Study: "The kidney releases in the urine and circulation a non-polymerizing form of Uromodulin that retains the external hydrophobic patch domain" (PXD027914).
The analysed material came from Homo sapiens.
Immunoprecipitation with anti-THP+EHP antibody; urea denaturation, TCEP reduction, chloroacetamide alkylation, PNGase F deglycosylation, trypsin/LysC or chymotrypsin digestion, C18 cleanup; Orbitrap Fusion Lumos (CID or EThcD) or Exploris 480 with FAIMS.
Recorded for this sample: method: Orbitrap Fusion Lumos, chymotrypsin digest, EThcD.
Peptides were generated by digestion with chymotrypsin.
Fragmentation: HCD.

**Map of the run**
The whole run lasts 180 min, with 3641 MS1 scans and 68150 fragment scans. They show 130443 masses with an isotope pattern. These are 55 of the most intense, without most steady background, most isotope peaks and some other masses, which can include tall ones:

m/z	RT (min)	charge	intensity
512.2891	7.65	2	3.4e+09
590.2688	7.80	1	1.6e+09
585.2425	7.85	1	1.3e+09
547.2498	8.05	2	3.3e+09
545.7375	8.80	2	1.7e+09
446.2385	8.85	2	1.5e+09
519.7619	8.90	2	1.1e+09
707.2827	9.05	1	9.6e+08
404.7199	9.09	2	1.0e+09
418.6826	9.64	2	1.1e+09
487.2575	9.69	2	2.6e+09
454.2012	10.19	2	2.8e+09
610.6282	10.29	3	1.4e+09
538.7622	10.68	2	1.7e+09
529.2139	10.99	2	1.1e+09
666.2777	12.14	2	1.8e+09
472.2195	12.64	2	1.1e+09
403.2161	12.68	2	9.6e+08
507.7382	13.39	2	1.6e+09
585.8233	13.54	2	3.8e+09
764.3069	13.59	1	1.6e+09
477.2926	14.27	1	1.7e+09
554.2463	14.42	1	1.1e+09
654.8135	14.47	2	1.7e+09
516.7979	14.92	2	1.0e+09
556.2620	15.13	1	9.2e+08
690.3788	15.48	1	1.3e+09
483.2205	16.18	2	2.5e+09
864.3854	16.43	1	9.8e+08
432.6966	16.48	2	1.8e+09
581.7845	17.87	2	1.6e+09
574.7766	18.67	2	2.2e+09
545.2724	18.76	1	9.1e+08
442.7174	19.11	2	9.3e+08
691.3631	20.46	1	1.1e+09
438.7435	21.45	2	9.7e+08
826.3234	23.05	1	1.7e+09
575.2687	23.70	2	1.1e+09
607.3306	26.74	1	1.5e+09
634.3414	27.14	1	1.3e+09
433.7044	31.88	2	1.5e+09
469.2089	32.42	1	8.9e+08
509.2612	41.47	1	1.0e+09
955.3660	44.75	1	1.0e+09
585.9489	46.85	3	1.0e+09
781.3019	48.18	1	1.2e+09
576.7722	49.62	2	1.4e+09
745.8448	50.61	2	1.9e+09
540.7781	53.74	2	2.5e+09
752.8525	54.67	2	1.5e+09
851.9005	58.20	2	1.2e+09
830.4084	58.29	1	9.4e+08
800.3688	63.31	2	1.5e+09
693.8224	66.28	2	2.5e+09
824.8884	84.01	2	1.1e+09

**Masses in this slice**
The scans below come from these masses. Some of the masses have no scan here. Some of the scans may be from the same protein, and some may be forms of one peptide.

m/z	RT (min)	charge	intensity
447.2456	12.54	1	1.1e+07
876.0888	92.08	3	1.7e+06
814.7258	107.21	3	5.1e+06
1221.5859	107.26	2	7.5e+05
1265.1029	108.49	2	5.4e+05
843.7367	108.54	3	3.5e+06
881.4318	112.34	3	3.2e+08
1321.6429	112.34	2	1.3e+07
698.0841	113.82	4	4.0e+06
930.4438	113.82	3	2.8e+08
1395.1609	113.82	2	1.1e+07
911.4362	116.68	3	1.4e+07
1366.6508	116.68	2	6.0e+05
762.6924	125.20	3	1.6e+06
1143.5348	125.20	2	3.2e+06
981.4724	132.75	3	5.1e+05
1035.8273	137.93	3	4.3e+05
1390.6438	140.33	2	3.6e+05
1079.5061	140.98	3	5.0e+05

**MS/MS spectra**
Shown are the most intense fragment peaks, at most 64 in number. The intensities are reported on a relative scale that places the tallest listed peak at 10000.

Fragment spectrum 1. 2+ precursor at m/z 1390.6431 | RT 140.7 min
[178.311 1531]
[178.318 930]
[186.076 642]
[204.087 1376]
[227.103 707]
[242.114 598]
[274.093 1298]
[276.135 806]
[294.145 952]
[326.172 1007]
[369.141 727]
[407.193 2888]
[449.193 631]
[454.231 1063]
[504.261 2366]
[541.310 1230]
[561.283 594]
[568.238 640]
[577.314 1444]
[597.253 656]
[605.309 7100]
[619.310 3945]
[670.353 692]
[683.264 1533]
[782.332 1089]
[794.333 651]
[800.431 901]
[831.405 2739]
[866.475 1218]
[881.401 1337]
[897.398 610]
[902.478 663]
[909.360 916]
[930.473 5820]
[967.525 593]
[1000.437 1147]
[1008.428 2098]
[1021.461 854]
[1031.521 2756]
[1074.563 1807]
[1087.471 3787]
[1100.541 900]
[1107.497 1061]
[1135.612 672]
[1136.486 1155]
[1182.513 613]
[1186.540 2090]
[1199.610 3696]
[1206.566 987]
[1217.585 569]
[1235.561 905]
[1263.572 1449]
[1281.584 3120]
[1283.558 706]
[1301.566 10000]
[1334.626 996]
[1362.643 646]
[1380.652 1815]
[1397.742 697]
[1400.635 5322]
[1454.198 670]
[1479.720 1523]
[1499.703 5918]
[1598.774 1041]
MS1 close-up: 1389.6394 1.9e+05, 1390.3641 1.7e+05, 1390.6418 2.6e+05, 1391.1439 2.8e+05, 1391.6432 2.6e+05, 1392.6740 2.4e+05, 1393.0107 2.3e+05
What each peak is: 294.145 is y2, 619.310 is y5, 1000.437 is y8, 1087.471 is y9, 1186.540 is y10, 1301.566 is y11, 1400.635 is y12, 1499.703 is y13, 1598.774 is y14, 504.261 is b4, 605.309 is b5, 831.405 is b7, 930.473 is b8, 1031.521 is b9, 1182.513 is b10, 1281.584 is b11, 1380.652 is b12, 1479.720 is b13, 276.135 is y2-H2O, 1283.558 is y11-H2O, 541.310 is b5-CH4SO, 866.475 is b8-CH4SO, 967.525 is b9-CH4SO, 1217.585 is b11-CH4SO, 1263.572 is b11-H2O, 1362.643 is b12-H2O, 1235.561 is b22-NH3²⁺, 577.314 is a5, 902.478 is a8, 227.103 is int PE, 326.172 is int PEV, 454.231 is int PEVQ
Putative peptide: M(+15.99)ISRTPEVTC(+47.98)VVVDVSHEDPEVQF
Estimated probability: 90%
Source protein: Immunoglobulin heavy constant gamma 2 (IGHG2, P01859) (or a close relative)

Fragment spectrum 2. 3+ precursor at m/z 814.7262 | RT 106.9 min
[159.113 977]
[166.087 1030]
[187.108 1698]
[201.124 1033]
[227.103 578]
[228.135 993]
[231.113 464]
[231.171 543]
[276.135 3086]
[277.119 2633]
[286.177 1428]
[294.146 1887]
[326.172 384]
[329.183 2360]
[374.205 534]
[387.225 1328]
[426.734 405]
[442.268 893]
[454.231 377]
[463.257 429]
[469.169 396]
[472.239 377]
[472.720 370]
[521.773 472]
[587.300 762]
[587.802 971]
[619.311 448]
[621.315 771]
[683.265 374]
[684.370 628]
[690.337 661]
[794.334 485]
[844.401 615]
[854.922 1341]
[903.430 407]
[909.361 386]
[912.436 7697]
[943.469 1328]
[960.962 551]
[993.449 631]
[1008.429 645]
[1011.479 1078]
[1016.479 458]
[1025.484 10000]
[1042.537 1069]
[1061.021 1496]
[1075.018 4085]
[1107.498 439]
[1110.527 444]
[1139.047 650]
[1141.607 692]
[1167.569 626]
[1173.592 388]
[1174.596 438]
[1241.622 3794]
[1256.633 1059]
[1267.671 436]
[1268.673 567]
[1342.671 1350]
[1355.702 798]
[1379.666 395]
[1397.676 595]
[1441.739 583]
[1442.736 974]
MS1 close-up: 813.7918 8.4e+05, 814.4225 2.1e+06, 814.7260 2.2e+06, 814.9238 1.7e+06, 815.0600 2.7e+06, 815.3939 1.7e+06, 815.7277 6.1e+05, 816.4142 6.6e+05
Compared with scan 1, the neutral mass is about 338.11 Da lighter. Recurring here: that scan's y2 and y5. Shifted by that mass: that scan's b10 to 844.401 (b7 here), b11 to 943.469 (b8 here), b12 to 1042.537 (b9 here), b13 to 1141.607 (b10 here).
What each peak is: 166.087 is y1, 294.146 is y2, 619.311 is y5, 684.370 is b6, 844.401 is b7, 943.469 is b8, 472.239 is b8²⁺, 1042.537 is b9, 521.773 is b9²⁺, 1141.607 is b10, 1256.633 is b11, 1355.702 is b12, 1442.736 is b13, 854.922 is b15²⁺, 912.436 is b16²⁺, 960.962 is b17²⁺, 1025.484 is b18²⁺, 1075.018 is b19²⁺, 1139.047 is b20²⁺, 276.135 is y2-H2O, 277.119 is y2-NH3, 903.430 is b16-H2O²⁺, 1016.479 is b18-H2O²⁺, 159.113 is int VS-CO, 187.108 is int VS, 201.124 is int VT, 227.103 is int PE, 228.135 is int VQ, 326.172 is int PEV, 454.231 is int PEVQ, 469.169 is int SHED
Putative peptide: RTPEVTC(+57.02)VVVDVSHEDPEVQF
Estimated probability: 99%
Source protein: Immunoglobulin heavy constant gamma 2 (IGHG2, P01859) (or a close relative)

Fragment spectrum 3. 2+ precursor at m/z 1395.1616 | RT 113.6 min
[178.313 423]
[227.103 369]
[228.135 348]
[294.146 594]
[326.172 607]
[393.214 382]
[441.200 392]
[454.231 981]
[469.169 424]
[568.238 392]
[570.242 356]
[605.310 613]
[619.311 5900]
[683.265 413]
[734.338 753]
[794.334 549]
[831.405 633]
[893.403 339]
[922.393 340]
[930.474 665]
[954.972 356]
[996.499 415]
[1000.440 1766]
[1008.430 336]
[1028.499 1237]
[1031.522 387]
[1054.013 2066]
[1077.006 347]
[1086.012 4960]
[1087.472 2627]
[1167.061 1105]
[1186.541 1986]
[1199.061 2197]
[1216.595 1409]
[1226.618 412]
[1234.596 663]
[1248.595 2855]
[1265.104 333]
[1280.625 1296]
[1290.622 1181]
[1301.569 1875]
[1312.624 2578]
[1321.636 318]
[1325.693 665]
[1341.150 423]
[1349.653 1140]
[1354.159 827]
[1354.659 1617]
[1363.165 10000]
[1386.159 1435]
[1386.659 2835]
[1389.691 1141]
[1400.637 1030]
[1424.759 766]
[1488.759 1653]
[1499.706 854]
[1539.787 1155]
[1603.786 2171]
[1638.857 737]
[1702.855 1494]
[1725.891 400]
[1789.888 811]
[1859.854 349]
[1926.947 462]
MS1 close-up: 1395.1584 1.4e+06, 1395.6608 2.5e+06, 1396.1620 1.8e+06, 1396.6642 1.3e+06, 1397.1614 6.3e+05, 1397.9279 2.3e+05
Against scan 1, this peptide measures about 9.04 Da heavier. The peaks in common include scan 1's y2, y5, y8, y9, y10, y11, y12 and y13. Shifted by that mass: scan 1's b11 to 1290.622, b12 to 1389.691, b13 to 1488.759.
What each peak is: 294.146 is y2, 393.214 is y3, 619.311 is y5, 734.338 is y6, 1000.440 is y8, 1087.472 is y9, 1186.541 is y10, 1301.569 is y11, 1400.637 is y12, 1499.706 is y13, 1859.854 is y16, 1265.104 is y22²⁺, 1321.636 is y23²⁺, 605.310 is b5, 831.405 is b7, 930.474 is b8, 1031.522 is b9, 1290.622 is b11, 1389.691 is b12, 1488.759 is b13, 1603.786 is b14, 1702.855 is b15, 1789.888 is b16, 1926.947 is b17, 1028.499 is b18²⁺, 1086.012 is b19²⁺, 1199.061 is b21²⁺, 1248.595 is b22²⁺, 1312.624 is b23²⁺, 1226.618 is b11-CH4SO, 1325.693 is b12-CH4SO, 1424.759 is b13-CH4SO, 1539.787 is b14-CH4SO, 1638.857 is b15-CH4SO, 1725.891 is b16-CH4SO, 954.972 is b17-H2O²⁺, 1077.006 is b19-H2O²⁺, 1363.165 is precursor-CH4SO²⁺, 1386.159 is precursor-H2O²⁺, 1386.659 is precursor-NH3²⁺, 227.103 is int PE, 228.135 is int VQ, 326.172 is int PEV, 441.200 is int DPEV, 454.231 is int PEVQ, 469.169 is int SHED
Putative peptide: M(+15.99)ISRTPEVTC(+57.02)VVVDVSHEDPEVQF
Estimated probability: 99%
Source protein: Immunoglobulin heavy constant gamma 2 (IGHG2, P01859) (or a close relative)

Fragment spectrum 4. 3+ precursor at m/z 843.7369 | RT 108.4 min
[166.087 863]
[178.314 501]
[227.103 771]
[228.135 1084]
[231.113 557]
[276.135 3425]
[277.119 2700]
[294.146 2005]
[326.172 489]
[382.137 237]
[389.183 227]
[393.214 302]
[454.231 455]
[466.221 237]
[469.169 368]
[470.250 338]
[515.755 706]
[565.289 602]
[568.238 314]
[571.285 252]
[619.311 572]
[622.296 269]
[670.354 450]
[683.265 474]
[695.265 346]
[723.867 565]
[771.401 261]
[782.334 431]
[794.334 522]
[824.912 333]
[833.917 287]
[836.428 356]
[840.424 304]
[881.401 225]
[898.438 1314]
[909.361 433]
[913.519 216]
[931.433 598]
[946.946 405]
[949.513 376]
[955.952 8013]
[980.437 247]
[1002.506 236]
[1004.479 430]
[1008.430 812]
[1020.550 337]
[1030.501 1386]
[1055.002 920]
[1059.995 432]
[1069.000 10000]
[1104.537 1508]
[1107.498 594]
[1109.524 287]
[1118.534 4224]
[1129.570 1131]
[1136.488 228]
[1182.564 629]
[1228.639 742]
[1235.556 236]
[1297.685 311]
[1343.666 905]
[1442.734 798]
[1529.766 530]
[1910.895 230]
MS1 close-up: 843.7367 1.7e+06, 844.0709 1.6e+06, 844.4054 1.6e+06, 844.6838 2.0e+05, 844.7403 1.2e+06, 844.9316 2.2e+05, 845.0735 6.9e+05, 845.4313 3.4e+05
Compared with scan 2, this peptide measures about 87.03 Da heavier. The peaks in common include that scan's y1, y2 and y5. Moved by the same mass, divided by the ion's charge: that scan's b6 to 771.401 (b7 here), b7 to 931.433 (b8 here), b8 to 1030.501 (b9 here), b8²⁺ to 515.755 (b9²⁺ here), b9 to 1129.570 (b10 here).
What each peak is: 166.087 is y1, 294.146 is y2, 393.214 is y3, 619.311 is y5, 571.285 is b5, 670.354 is b6, 771.401 is b7, 931.433 is b8, 466.221 is b8²⁺, 1030.501 is b9, 515.755 is b9²⁺, 1129.570 is b10, 565.289 is b10²⁺, 1228.639 is b11, 1343.666 is b12, 1442.734 is b13, 1529.766 is b14, 833.917 is b15²⁺, 898.438 is b16²⁺, 1910.895 is b17, 955.952 is b17²⁺, 1004.479 is b18²⁺, 1069.000 is b19²⁺, 1118.534 is b20²⁺, 1182.564 is b21²⁺, 276.135 is y2-H2O, 277.119 is y2-NH3, 824.912 is b15-H2O²⁺, 946.946 is b17-H2O²⁺, 1059.995 is b19-H2O²⁺, 1109.524 is b20-H2O²⁺, 1002.506 is a9, 227.103 is int PE, 228.135 is int VQ, 326.172 is int PEV, 382.137 is int HED, 454.231 is int PEVQ, 469.169 is int SHED
Putative peptide: SRTPEVTC(+57.02)VVVDVSHEDPEVQF
Estimated probability: 99%
Source protein: Immunoglobulin heavy constant gamma 2 (IGHG2, P01859) (or a close relative)

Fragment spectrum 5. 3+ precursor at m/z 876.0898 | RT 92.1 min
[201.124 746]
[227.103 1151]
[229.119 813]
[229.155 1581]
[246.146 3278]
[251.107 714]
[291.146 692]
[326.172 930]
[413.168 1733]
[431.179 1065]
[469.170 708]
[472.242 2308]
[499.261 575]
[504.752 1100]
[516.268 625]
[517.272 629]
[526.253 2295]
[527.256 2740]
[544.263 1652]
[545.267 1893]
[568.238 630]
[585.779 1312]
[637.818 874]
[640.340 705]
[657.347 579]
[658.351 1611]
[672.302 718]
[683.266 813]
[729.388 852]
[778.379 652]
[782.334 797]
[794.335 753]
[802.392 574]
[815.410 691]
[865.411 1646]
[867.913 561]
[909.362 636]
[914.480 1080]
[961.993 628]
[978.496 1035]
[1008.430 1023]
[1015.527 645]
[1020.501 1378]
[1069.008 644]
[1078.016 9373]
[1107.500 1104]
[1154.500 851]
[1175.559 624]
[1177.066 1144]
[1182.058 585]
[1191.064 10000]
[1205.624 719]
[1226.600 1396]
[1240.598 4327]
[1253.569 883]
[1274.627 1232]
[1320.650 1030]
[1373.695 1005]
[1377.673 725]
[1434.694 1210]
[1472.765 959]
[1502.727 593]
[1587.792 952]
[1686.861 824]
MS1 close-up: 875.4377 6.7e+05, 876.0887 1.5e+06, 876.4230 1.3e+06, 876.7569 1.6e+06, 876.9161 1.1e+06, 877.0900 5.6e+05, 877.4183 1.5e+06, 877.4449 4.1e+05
What each peak is: 246.146 is y2, 472.242 is y4, 1154.500 is y10, 1253.569 is y11, 815.410 is b7, 914.480 is b8, 1015.527 is b9, 1175.559 is b10, 1274.627 is b11, 637.818 is b11²⁺, 1373.695 is b12, 1472.765 is b13, 1587.792 is b14, 1686.861 is b15, 1020.501 is b18²⁺, 1078.016 is b19²⁺, 1191.064 is b21²⁺, 1240.598 is b22²⁺, 229.119 is y2-NH3, 499.261 is b9-H2O²⁺, 1069.008 is b19-H2O²⁺, 1182.058 is b21-H2O²⁺, 201.124 is int IS, 227.103 is int PE, 326.172 is int PEV, 469.170 is int SHED
Putative peptide: MISRTPEVTC(+57.02)VVVDVSHEDPEVQ
Estimated probability: 99%
Source protein: Immunoglobulin heavy constant gamma 2 (IGHG2, P01859) (or a close relative)

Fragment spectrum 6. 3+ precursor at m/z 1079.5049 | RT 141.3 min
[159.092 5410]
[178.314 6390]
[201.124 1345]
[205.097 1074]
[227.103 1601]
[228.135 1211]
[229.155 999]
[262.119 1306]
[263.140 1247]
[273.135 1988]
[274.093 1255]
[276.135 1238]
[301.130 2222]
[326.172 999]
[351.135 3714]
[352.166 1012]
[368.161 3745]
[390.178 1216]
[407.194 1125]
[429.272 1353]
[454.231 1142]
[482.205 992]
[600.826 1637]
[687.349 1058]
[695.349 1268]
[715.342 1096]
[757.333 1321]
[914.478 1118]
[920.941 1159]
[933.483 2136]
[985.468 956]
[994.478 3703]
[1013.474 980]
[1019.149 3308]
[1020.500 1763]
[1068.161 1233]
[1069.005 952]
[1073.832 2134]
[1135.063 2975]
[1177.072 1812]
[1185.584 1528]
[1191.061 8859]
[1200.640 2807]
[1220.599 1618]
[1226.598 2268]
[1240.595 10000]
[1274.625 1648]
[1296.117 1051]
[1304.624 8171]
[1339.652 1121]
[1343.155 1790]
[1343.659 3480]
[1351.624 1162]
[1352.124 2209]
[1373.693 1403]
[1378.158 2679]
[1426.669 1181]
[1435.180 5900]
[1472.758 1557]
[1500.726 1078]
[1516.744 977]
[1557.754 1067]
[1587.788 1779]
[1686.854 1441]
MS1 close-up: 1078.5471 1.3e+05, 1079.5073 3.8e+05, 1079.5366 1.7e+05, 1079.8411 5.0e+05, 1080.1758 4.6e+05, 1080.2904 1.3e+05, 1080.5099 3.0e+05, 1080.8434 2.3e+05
Relative to scan 5, the neutral mass is about 610.25 Da heavier. Recurring here: that scan's b11, b12, b13, b14, b15, b18²⁺, b21²⁺ and b22²⁺.
What each peak is: 368.161 is y2, 482.205 is y3, 757.333 is y5, 914.478 is b8, 1274.625 is b11, 1373.693 is b12, 687.349 is b12²⁺, 1472.758 is b13, 1587.788 is b14, 1686.854 is b15, 1020.500 is b18²⁺, 1191.061 is b21²⁺, 1240.595 is b22²⁺, 1304.624 is b23²⁺, 1378.158 is b24²⁺, 1435.180 is b25²⁺, 1069.005 is b19-H2O²⁺, 1296.117 is b23-NH3²⁺, 1426.669 is b25-NH3²⁺, 1073.832 is precursor-NH3³⁺, 201.124 is int IS, 227.103 is int PE, 228.135 is int VQ, 262.119 is int FN, 273.135 is int NW-CO, 276.135 is int QF, 301.130 is int NW, 326.172 is int PEV, 390.178 is int QFN, 454.231 is int PEVQ, 715.342 is int PEVQFN, 159.092 is imm(W)
Putative peptide: MISRTPEVTC(+57.02)VVVDVSHEDPEVQFNWY
Estimated probability: 90%
Source protein: Immunoglobulin heavy constant gamma 2 (IGHG2, P01859)

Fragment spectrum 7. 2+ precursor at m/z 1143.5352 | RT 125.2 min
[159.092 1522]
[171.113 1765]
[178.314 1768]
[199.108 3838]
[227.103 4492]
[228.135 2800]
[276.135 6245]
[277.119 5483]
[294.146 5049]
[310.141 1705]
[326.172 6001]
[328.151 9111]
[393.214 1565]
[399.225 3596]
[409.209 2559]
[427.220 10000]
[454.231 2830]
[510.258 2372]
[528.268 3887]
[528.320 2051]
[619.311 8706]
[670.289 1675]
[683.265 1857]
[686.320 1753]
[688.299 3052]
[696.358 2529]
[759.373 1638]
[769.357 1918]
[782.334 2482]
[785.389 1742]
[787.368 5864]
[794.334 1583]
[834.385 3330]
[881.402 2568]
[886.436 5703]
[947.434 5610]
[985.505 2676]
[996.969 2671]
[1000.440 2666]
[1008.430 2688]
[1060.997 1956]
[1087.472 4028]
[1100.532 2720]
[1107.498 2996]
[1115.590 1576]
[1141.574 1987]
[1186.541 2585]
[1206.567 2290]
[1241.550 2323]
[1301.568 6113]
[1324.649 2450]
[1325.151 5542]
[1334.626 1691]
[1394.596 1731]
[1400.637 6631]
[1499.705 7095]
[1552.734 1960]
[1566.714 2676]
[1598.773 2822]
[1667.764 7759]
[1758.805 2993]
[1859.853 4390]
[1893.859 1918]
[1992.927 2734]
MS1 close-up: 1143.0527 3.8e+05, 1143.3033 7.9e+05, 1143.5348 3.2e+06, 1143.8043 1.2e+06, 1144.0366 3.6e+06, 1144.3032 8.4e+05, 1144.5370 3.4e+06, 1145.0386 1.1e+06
Against scan 2, this peptide measures about 156.10 Da lighter. Recurring here: that scan's y2 and y5. Moved by the same mass: scan 2's b6 to 528.268 (b5 here), b7 to 688.299 (b6 here), b8 to 787.368 (b7 here), b9 to 886.436 (b8 here), b10 to 985.505 (b9 here).
What each peak is: 294.146 is y2, 393.214 is y3, 619.311 is y5, 1000.440 is y8, 1087.472 is y9, 1186.541 is y10, 1301.568 is y11, 1400.637 is y12, 1499.705 is y13, 1598.773 is y14, 1758.805 is y15, 1859.853 is y16, 199.108 is b2, 328.151 is b3, 427.220 is b4, 528.268 is b5, 688.299 is b6, 787.368 is b7, 886.436 is b8, 985.505 is b9, 1100.532 is b10, 1552.734 is b14, 1667.764 is b15, 834.385 is b15²⁺, 1893.859 is b17, 947.434 is b17²⁺, 1992.927 is b18, 996.969 is b18²⁺, 1060.997 is b19²⁺, 276.135 is y2-H2O, 277.119 is y2-NH3, 310.141 is b3-H2O, 409.209 is b4-H2O, 510.258 is b5-H2O, 670.289 is b6-H2O, 769.357 is b7-H2O, 171.113 is a2, 399.225 is a4, 759.373 is a7, 227.103 is int PE, 228.135 is int VQ, 326.172 is int PEV, 454.231 is int PEVQ, 686.320 is int PEVTC(+57.02)V
Putative peptide: TPEVTC(+57.02)VVVDVSHEDPEVQF
Estimated probability: 99%
Source protein: Immunoglobulin heavy constant gamma 2 (IGHG2, P01859) (or a close relative)

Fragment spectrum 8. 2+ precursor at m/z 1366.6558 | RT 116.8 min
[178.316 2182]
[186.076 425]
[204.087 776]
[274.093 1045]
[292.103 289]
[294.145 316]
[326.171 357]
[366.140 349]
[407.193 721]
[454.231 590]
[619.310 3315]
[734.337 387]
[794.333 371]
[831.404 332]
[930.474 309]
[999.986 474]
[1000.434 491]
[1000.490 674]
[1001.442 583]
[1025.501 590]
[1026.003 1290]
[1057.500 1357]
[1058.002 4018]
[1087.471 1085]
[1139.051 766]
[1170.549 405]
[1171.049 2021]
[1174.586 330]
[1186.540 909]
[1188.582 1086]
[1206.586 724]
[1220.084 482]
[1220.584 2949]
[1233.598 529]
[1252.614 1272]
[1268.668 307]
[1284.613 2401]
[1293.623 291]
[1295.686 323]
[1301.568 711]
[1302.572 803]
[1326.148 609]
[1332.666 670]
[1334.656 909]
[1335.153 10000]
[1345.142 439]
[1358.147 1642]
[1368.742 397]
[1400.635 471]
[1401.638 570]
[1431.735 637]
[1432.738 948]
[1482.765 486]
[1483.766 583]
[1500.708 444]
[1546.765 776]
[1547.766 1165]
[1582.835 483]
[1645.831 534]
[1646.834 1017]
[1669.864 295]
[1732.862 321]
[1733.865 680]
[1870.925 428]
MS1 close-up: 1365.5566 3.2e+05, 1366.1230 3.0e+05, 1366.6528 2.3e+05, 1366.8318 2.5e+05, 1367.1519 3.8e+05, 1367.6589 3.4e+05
Relative to scan 3, this peptide measures about 57.01 Da lighter. The peaks in common include that scan's y2, y5, y6, y8, y9, y10, y11 and y12. Moved by the same mass: that scan's b11 to 1233.598, b12 to 1332.666, b13 to 1431.735, b14 to 1546.765, b15 to 1645.831.
What each peak is: 294.145 is y2, 619.310 is y5, 734.337 is y6, 1000.434 is y8, 1087.471 is y9, 1186.540 is y10, 1301.568 is y11, 1400.635 is y12, 831.404 is b7, 930.474 is b8, 1233.598 is b11, 1332.666 is b12, 1431.735 is b13, 1546.765 is b14, 1645.831 is b15, 1732.862 is b16, 999.986 is b18²⁺, 1057.500 is b19²⁺, 1170.549 is b21²⁺, 1220.084 is b22²⁺, 1284.613 is y23-NH3²⁺, 1268.668 is b12-CH4SO, 1482.765 is b14-CH4SO, 1334.656 is precursor-CH4SO²⁺, 1358.147 is precursor-NH3²⁺, 326.171 is int PEV, 454.231 is int PEVQ, 1000.490 is b18²⁺ isotope, 1001.442 is y8 isotope, 1302.572 is y11 isotope, 1401.638 is y12 isotope, 1432.738 is b13 isotope, 1483.766 is b14-CH4SO isotope, 1547.766 is b14 isotope, 1646.834 is b15 isotope
Putative peptide: M(+15.99)ISRTPEVTCVVVDVSHEDPEVQF
Estimated probability: 99%
Source protein: Immunoglobulin heavy constant gamma 2 (IGHG2, P01859) (or a close relative)

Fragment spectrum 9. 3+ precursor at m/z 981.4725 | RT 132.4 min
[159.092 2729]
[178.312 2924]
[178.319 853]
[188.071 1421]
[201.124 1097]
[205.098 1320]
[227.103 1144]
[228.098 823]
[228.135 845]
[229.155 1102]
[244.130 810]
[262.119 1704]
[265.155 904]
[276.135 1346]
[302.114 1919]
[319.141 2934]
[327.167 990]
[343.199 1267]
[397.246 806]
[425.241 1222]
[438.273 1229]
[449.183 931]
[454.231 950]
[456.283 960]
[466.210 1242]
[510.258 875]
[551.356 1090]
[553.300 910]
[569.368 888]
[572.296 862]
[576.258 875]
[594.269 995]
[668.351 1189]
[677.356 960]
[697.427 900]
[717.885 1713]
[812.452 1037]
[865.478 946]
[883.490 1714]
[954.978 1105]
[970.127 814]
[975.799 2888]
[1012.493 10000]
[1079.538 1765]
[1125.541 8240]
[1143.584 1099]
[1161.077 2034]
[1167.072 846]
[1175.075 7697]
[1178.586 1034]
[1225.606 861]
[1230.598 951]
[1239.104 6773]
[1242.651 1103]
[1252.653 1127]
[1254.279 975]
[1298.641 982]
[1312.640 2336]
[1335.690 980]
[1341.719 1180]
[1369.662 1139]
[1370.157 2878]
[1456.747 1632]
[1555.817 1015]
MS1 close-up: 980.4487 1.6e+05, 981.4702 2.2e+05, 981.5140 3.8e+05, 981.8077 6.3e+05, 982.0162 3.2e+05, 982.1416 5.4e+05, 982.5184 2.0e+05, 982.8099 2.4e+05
What each peak is: 205.098 is y1, 319.141 is y2, 466.210 is y3, 594.269 is y4, 201.124 is b2, 1143.584 is b10, 572.296 is b10²⁺, 1242.651 is b11, 1341.719 is b12, 1456.747 is b13, 1555.817 is b14, 954.978 is b17²⁺, 1012.493 is b18²⁺, 1125.541 is b20²⁺, 1175.075 is b21²⁺, 1239.104 is b22²⁺, 1312.640 is b23²⁺, 1369.662 is b24²⁺, 302.114 is y2-NH3, 449.183 is y3-NH3, 576.258 is y4-H2O, 1230.598 is b22-NH3²⁺, 975.799 is precursor-NH3³⁺, 227.103 is int PE, 228.135 is int VQ, 262.119 is int FN, 276.135 is int QF, 454.231 is int PEVQ, 159.092 is imm(W), 1370.157 is b24²⁺ isotope
Putative peptide: ISRTPEVTC(+57.02)VVVDVSHEDPEVQFNW
Estimated probability: 99%
Source protein: Immunoglobulin heavy constant gamma 2 (IGHG2, P01859)

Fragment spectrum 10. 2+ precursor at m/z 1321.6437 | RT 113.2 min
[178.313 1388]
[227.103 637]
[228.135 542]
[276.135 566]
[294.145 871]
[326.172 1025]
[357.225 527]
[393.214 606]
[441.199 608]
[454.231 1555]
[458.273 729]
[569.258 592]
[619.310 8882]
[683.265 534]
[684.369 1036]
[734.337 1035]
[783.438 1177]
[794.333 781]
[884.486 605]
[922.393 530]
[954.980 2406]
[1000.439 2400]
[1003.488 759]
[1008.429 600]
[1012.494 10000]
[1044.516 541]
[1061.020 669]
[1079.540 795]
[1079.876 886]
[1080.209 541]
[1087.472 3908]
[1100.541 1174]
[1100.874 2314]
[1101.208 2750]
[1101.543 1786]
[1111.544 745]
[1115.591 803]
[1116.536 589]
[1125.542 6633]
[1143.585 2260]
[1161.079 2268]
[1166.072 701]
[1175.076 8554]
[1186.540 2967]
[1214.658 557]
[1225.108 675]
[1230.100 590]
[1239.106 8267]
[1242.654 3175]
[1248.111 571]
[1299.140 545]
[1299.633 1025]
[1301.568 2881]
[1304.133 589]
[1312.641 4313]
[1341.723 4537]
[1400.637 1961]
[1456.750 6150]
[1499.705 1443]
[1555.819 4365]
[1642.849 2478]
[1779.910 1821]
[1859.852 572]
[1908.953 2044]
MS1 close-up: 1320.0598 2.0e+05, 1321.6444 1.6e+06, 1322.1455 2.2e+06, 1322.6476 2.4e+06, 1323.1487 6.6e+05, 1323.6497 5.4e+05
Relative to scan 4, this peptide measures about 113.08 Da heavier. Shared peaks include scan 4's y2, y3 and y5. Moved by the same mass: that scan's b5 to 684.369 (b6 here), b6 to 783.438 (b7 here), b7 to 884.486 (b8 here), b8 to 1044.516 (b9 here), b9 to 1143.585 (b10 here).
What each peak is: 294.145 is y2, 393.214 is y3, 619.310 is y5, 734.337 is y6, 1000.439 is y8, 1087.472 is y9, 1186.540 is y10, 1301.568 is y11, 1400.637 is y12, 1499.705 is y13, 1859.852 is y16, 357.225 is b3, 458.273 is b4, 684.369 is b6, 783.438 is b7, 884.486 is b8, 1044.516 is b9, 1143.585 is b10, 1242.654 is b11, 1341.723 is b12, 1456.750 is b13, 1555.819 is b14, 1642.849 is b15, 1779.910 is b16, 1908.953 is b17, 954.980 is b17²⁺, 1012.494 is b18²⁺, 1061.020 is b19²⁺, 1125.542 is b20²⁺, 1175.076 is b21²⁺, 1239.106 is b22²⁺, 276.135 is y2-H2O, 1003.488 is b18-H2O²⁺, 1116.536 is b20-H2O²⁺, 1166.072 is b21-H2O²⁺, 1230.100 is b22-H2O²⁺, 1115.591 is a10, 1214.658 is a11, 1312.641 is precursor-H2O²⁺, 227.103 is int PE, 228.135 is int VQ, 326.172 is int PEV, 441.199 is int DPEV, 454.231 is int PEVQ
Putative peptide: ISRTPEVTC(+57.02)VVVDVSHEDPEVQF
Estimated probability: 99%
Source protein: Immunoglobulin heavy constant gamma 2 (IGHG2, P01859) (or a close relative)

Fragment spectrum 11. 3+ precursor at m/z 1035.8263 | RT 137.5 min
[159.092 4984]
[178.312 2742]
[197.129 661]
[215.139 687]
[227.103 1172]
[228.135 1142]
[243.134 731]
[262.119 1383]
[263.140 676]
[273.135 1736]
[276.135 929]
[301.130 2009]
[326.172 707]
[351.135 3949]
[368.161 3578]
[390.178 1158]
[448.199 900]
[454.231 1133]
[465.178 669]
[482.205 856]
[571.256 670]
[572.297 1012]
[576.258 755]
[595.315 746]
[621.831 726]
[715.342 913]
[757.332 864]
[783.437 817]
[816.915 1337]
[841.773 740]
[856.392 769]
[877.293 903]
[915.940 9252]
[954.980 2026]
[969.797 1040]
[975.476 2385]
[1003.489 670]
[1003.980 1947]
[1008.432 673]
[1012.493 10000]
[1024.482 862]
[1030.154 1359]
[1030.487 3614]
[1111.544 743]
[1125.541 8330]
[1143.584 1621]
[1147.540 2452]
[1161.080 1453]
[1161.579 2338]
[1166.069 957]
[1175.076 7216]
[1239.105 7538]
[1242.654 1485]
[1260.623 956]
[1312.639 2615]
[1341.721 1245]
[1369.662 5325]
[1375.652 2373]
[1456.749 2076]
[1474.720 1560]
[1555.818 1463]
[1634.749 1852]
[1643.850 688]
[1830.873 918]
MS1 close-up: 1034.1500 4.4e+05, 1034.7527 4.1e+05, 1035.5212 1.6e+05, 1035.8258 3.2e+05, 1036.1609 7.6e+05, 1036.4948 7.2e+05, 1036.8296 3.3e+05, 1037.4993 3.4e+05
Compared with scan 6, the neutral mass is about 131.04 Da lighter. Recurring here: scan 6's y2, y3 and y5. Shifted by that mass, divided by the ion's charge: scan 6's b8 to 783.437 (b7 here), b11 to 1143.584 (b10 here), b12 to 1242.654 (b11 here), b12²⁺ to 621.831 (b11²⁺ here), b13 to 1341.721 (b12 here).
What each peak is: 368.161 is y2, 482.205 is y3, 757.332 is y5, 856.392 is y6, 783.437 is b7, 1143.584 is b10, 572.297 is b10²⁺, 1242.654 is b11, 621.831 is b11²⁺, 1341.721 is b12, 1456.749 is b13, 1555.818 is b14, 954.980 is b17²⁺, 1012.493 is b18²⁺, 1125.541 is b20²⁺, 1175.076 is b21²⁺, 1239.105 is b22²⁺, 1312.639 is b23²⁺, 1369.662 is b24²⁺, 465.178 is y3-NH3, 1003.489 is b18-H2O²⁺, 1003.980 is b18-NH3²⁺, 1166.069 is b21-H2O²⁺, 1030.154 is precursor-NH3³⁺, 227.103 is int PE, 228.135 is int VQ, 262.119 is int FN, 273.135 is int NW-CO, 276.135 is int QF, 301.130 is int NW, 326.172 is int PEV, 390.178 is int QFN, 448.199 is int FNW, 454.231 is int PEVQ, 576.258 is int QFNW, 715.342 is int PEVQFN, 159.092 is imm(W), 1030.487 is precursor-NH3³⁺ isotope
Putative peptide: ISRTPEVTC(+57.02)VVVDVSHEDPEVQFNWY
Estimated probability: 99%
Source protein: Immunoglobulin heavy constant gamma 2 (IGHG2, P01859)

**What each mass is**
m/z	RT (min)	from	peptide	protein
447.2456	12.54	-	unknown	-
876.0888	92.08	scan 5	MISRTPEVTC(+57.02)VVVDVSHEDPEVQ	IGHG2 (or a close relative)
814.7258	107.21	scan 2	RTPEVTC(+57.02)VVVDVSHEDPEVQF	IGHG2 (or a close relative)
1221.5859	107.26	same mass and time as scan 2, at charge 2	RTPEVTC(+57.02)VVVDVSHEDPEVQF	IGHG2 (or a close relative)
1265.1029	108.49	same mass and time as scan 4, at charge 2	SRTPEVTC(+57.02)VVVDVSHEDPEVQF	IGHG2 (or a close relative)
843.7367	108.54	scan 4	SRTPEVTC(+57.02)VVVDVSHEDPEVQF	IGHG2 (or a close relative)
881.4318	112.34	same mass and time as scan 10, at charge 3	ISRTPEVTC(+57.02)VVVDVSHEDPEVQF	IGHG2 (or a close relative)
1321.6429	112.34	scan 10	ISRTPEVTC(+57.02)VVVDVSHEDPEVQF	IGHG2 (or a close relative)
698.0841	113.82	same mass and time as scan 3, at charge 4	M(+15.99)ISRTPEVTC(+57.02)VVVDVSHEDPEVQF	IGHG2 (or a close relative)
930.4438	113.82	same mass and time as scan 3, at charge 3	M(+15.99)ISRTPEVTC(+57.02)VVVDVSHEDPEVQF	IGHG2 (or a close relative)
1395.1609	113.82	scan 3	M(+15.99)ISRTPEVTC(+57.02)VVVDVSHEDPEVQF	IGHG2 (or a close relative)
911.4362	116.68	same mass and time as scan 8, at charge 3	M(+15.99)ISRTPEVTCVVVDVSHEDPEVQF	IGHG2 (or a close relative)
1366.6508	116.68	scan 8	M(+15.99)ISRTPEVTCVVVDVSHEDPEVQF	IGHG2 (or a close relative)
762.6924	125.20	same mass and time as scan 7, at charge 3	TPEVTC(+57.02)VVVDVSHEDPEVQF	IGHG2 (or a close relative)
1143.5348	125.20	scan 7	TPEVTC(+57.02)VVVDVSHEDPEVQF	IGHG2 (or a close relative)
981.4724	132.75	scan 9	ISRTPEVTC(+57.02)VVVDVSHEDPEVQFNW	IGHG2
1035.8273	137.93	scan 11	ISRTPEVTC(+57.02)VVVDVSHEDPEVQFNWY	IGHG2
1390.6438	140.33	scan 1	M(+15.99)ISRTPEVTC(+47.98)VVVDVSHEDPEVQF	IGHG2 (or a close relative)
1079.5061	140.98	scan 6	MISRTPEVTC(+57.02)VVVDVSHEDPEVQFNWY	IGHG2

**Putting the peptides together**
- Scans 1, 2, 3, 4, 5, 6, 7, 8, 9, 10 and 11: 9 peptides of Immunoglobulin heavy constant gamma 2 (IGHG2, P01859). These scans cover residues 131-157 of its 395 residues. 6 of the peptides could also come from a close relative.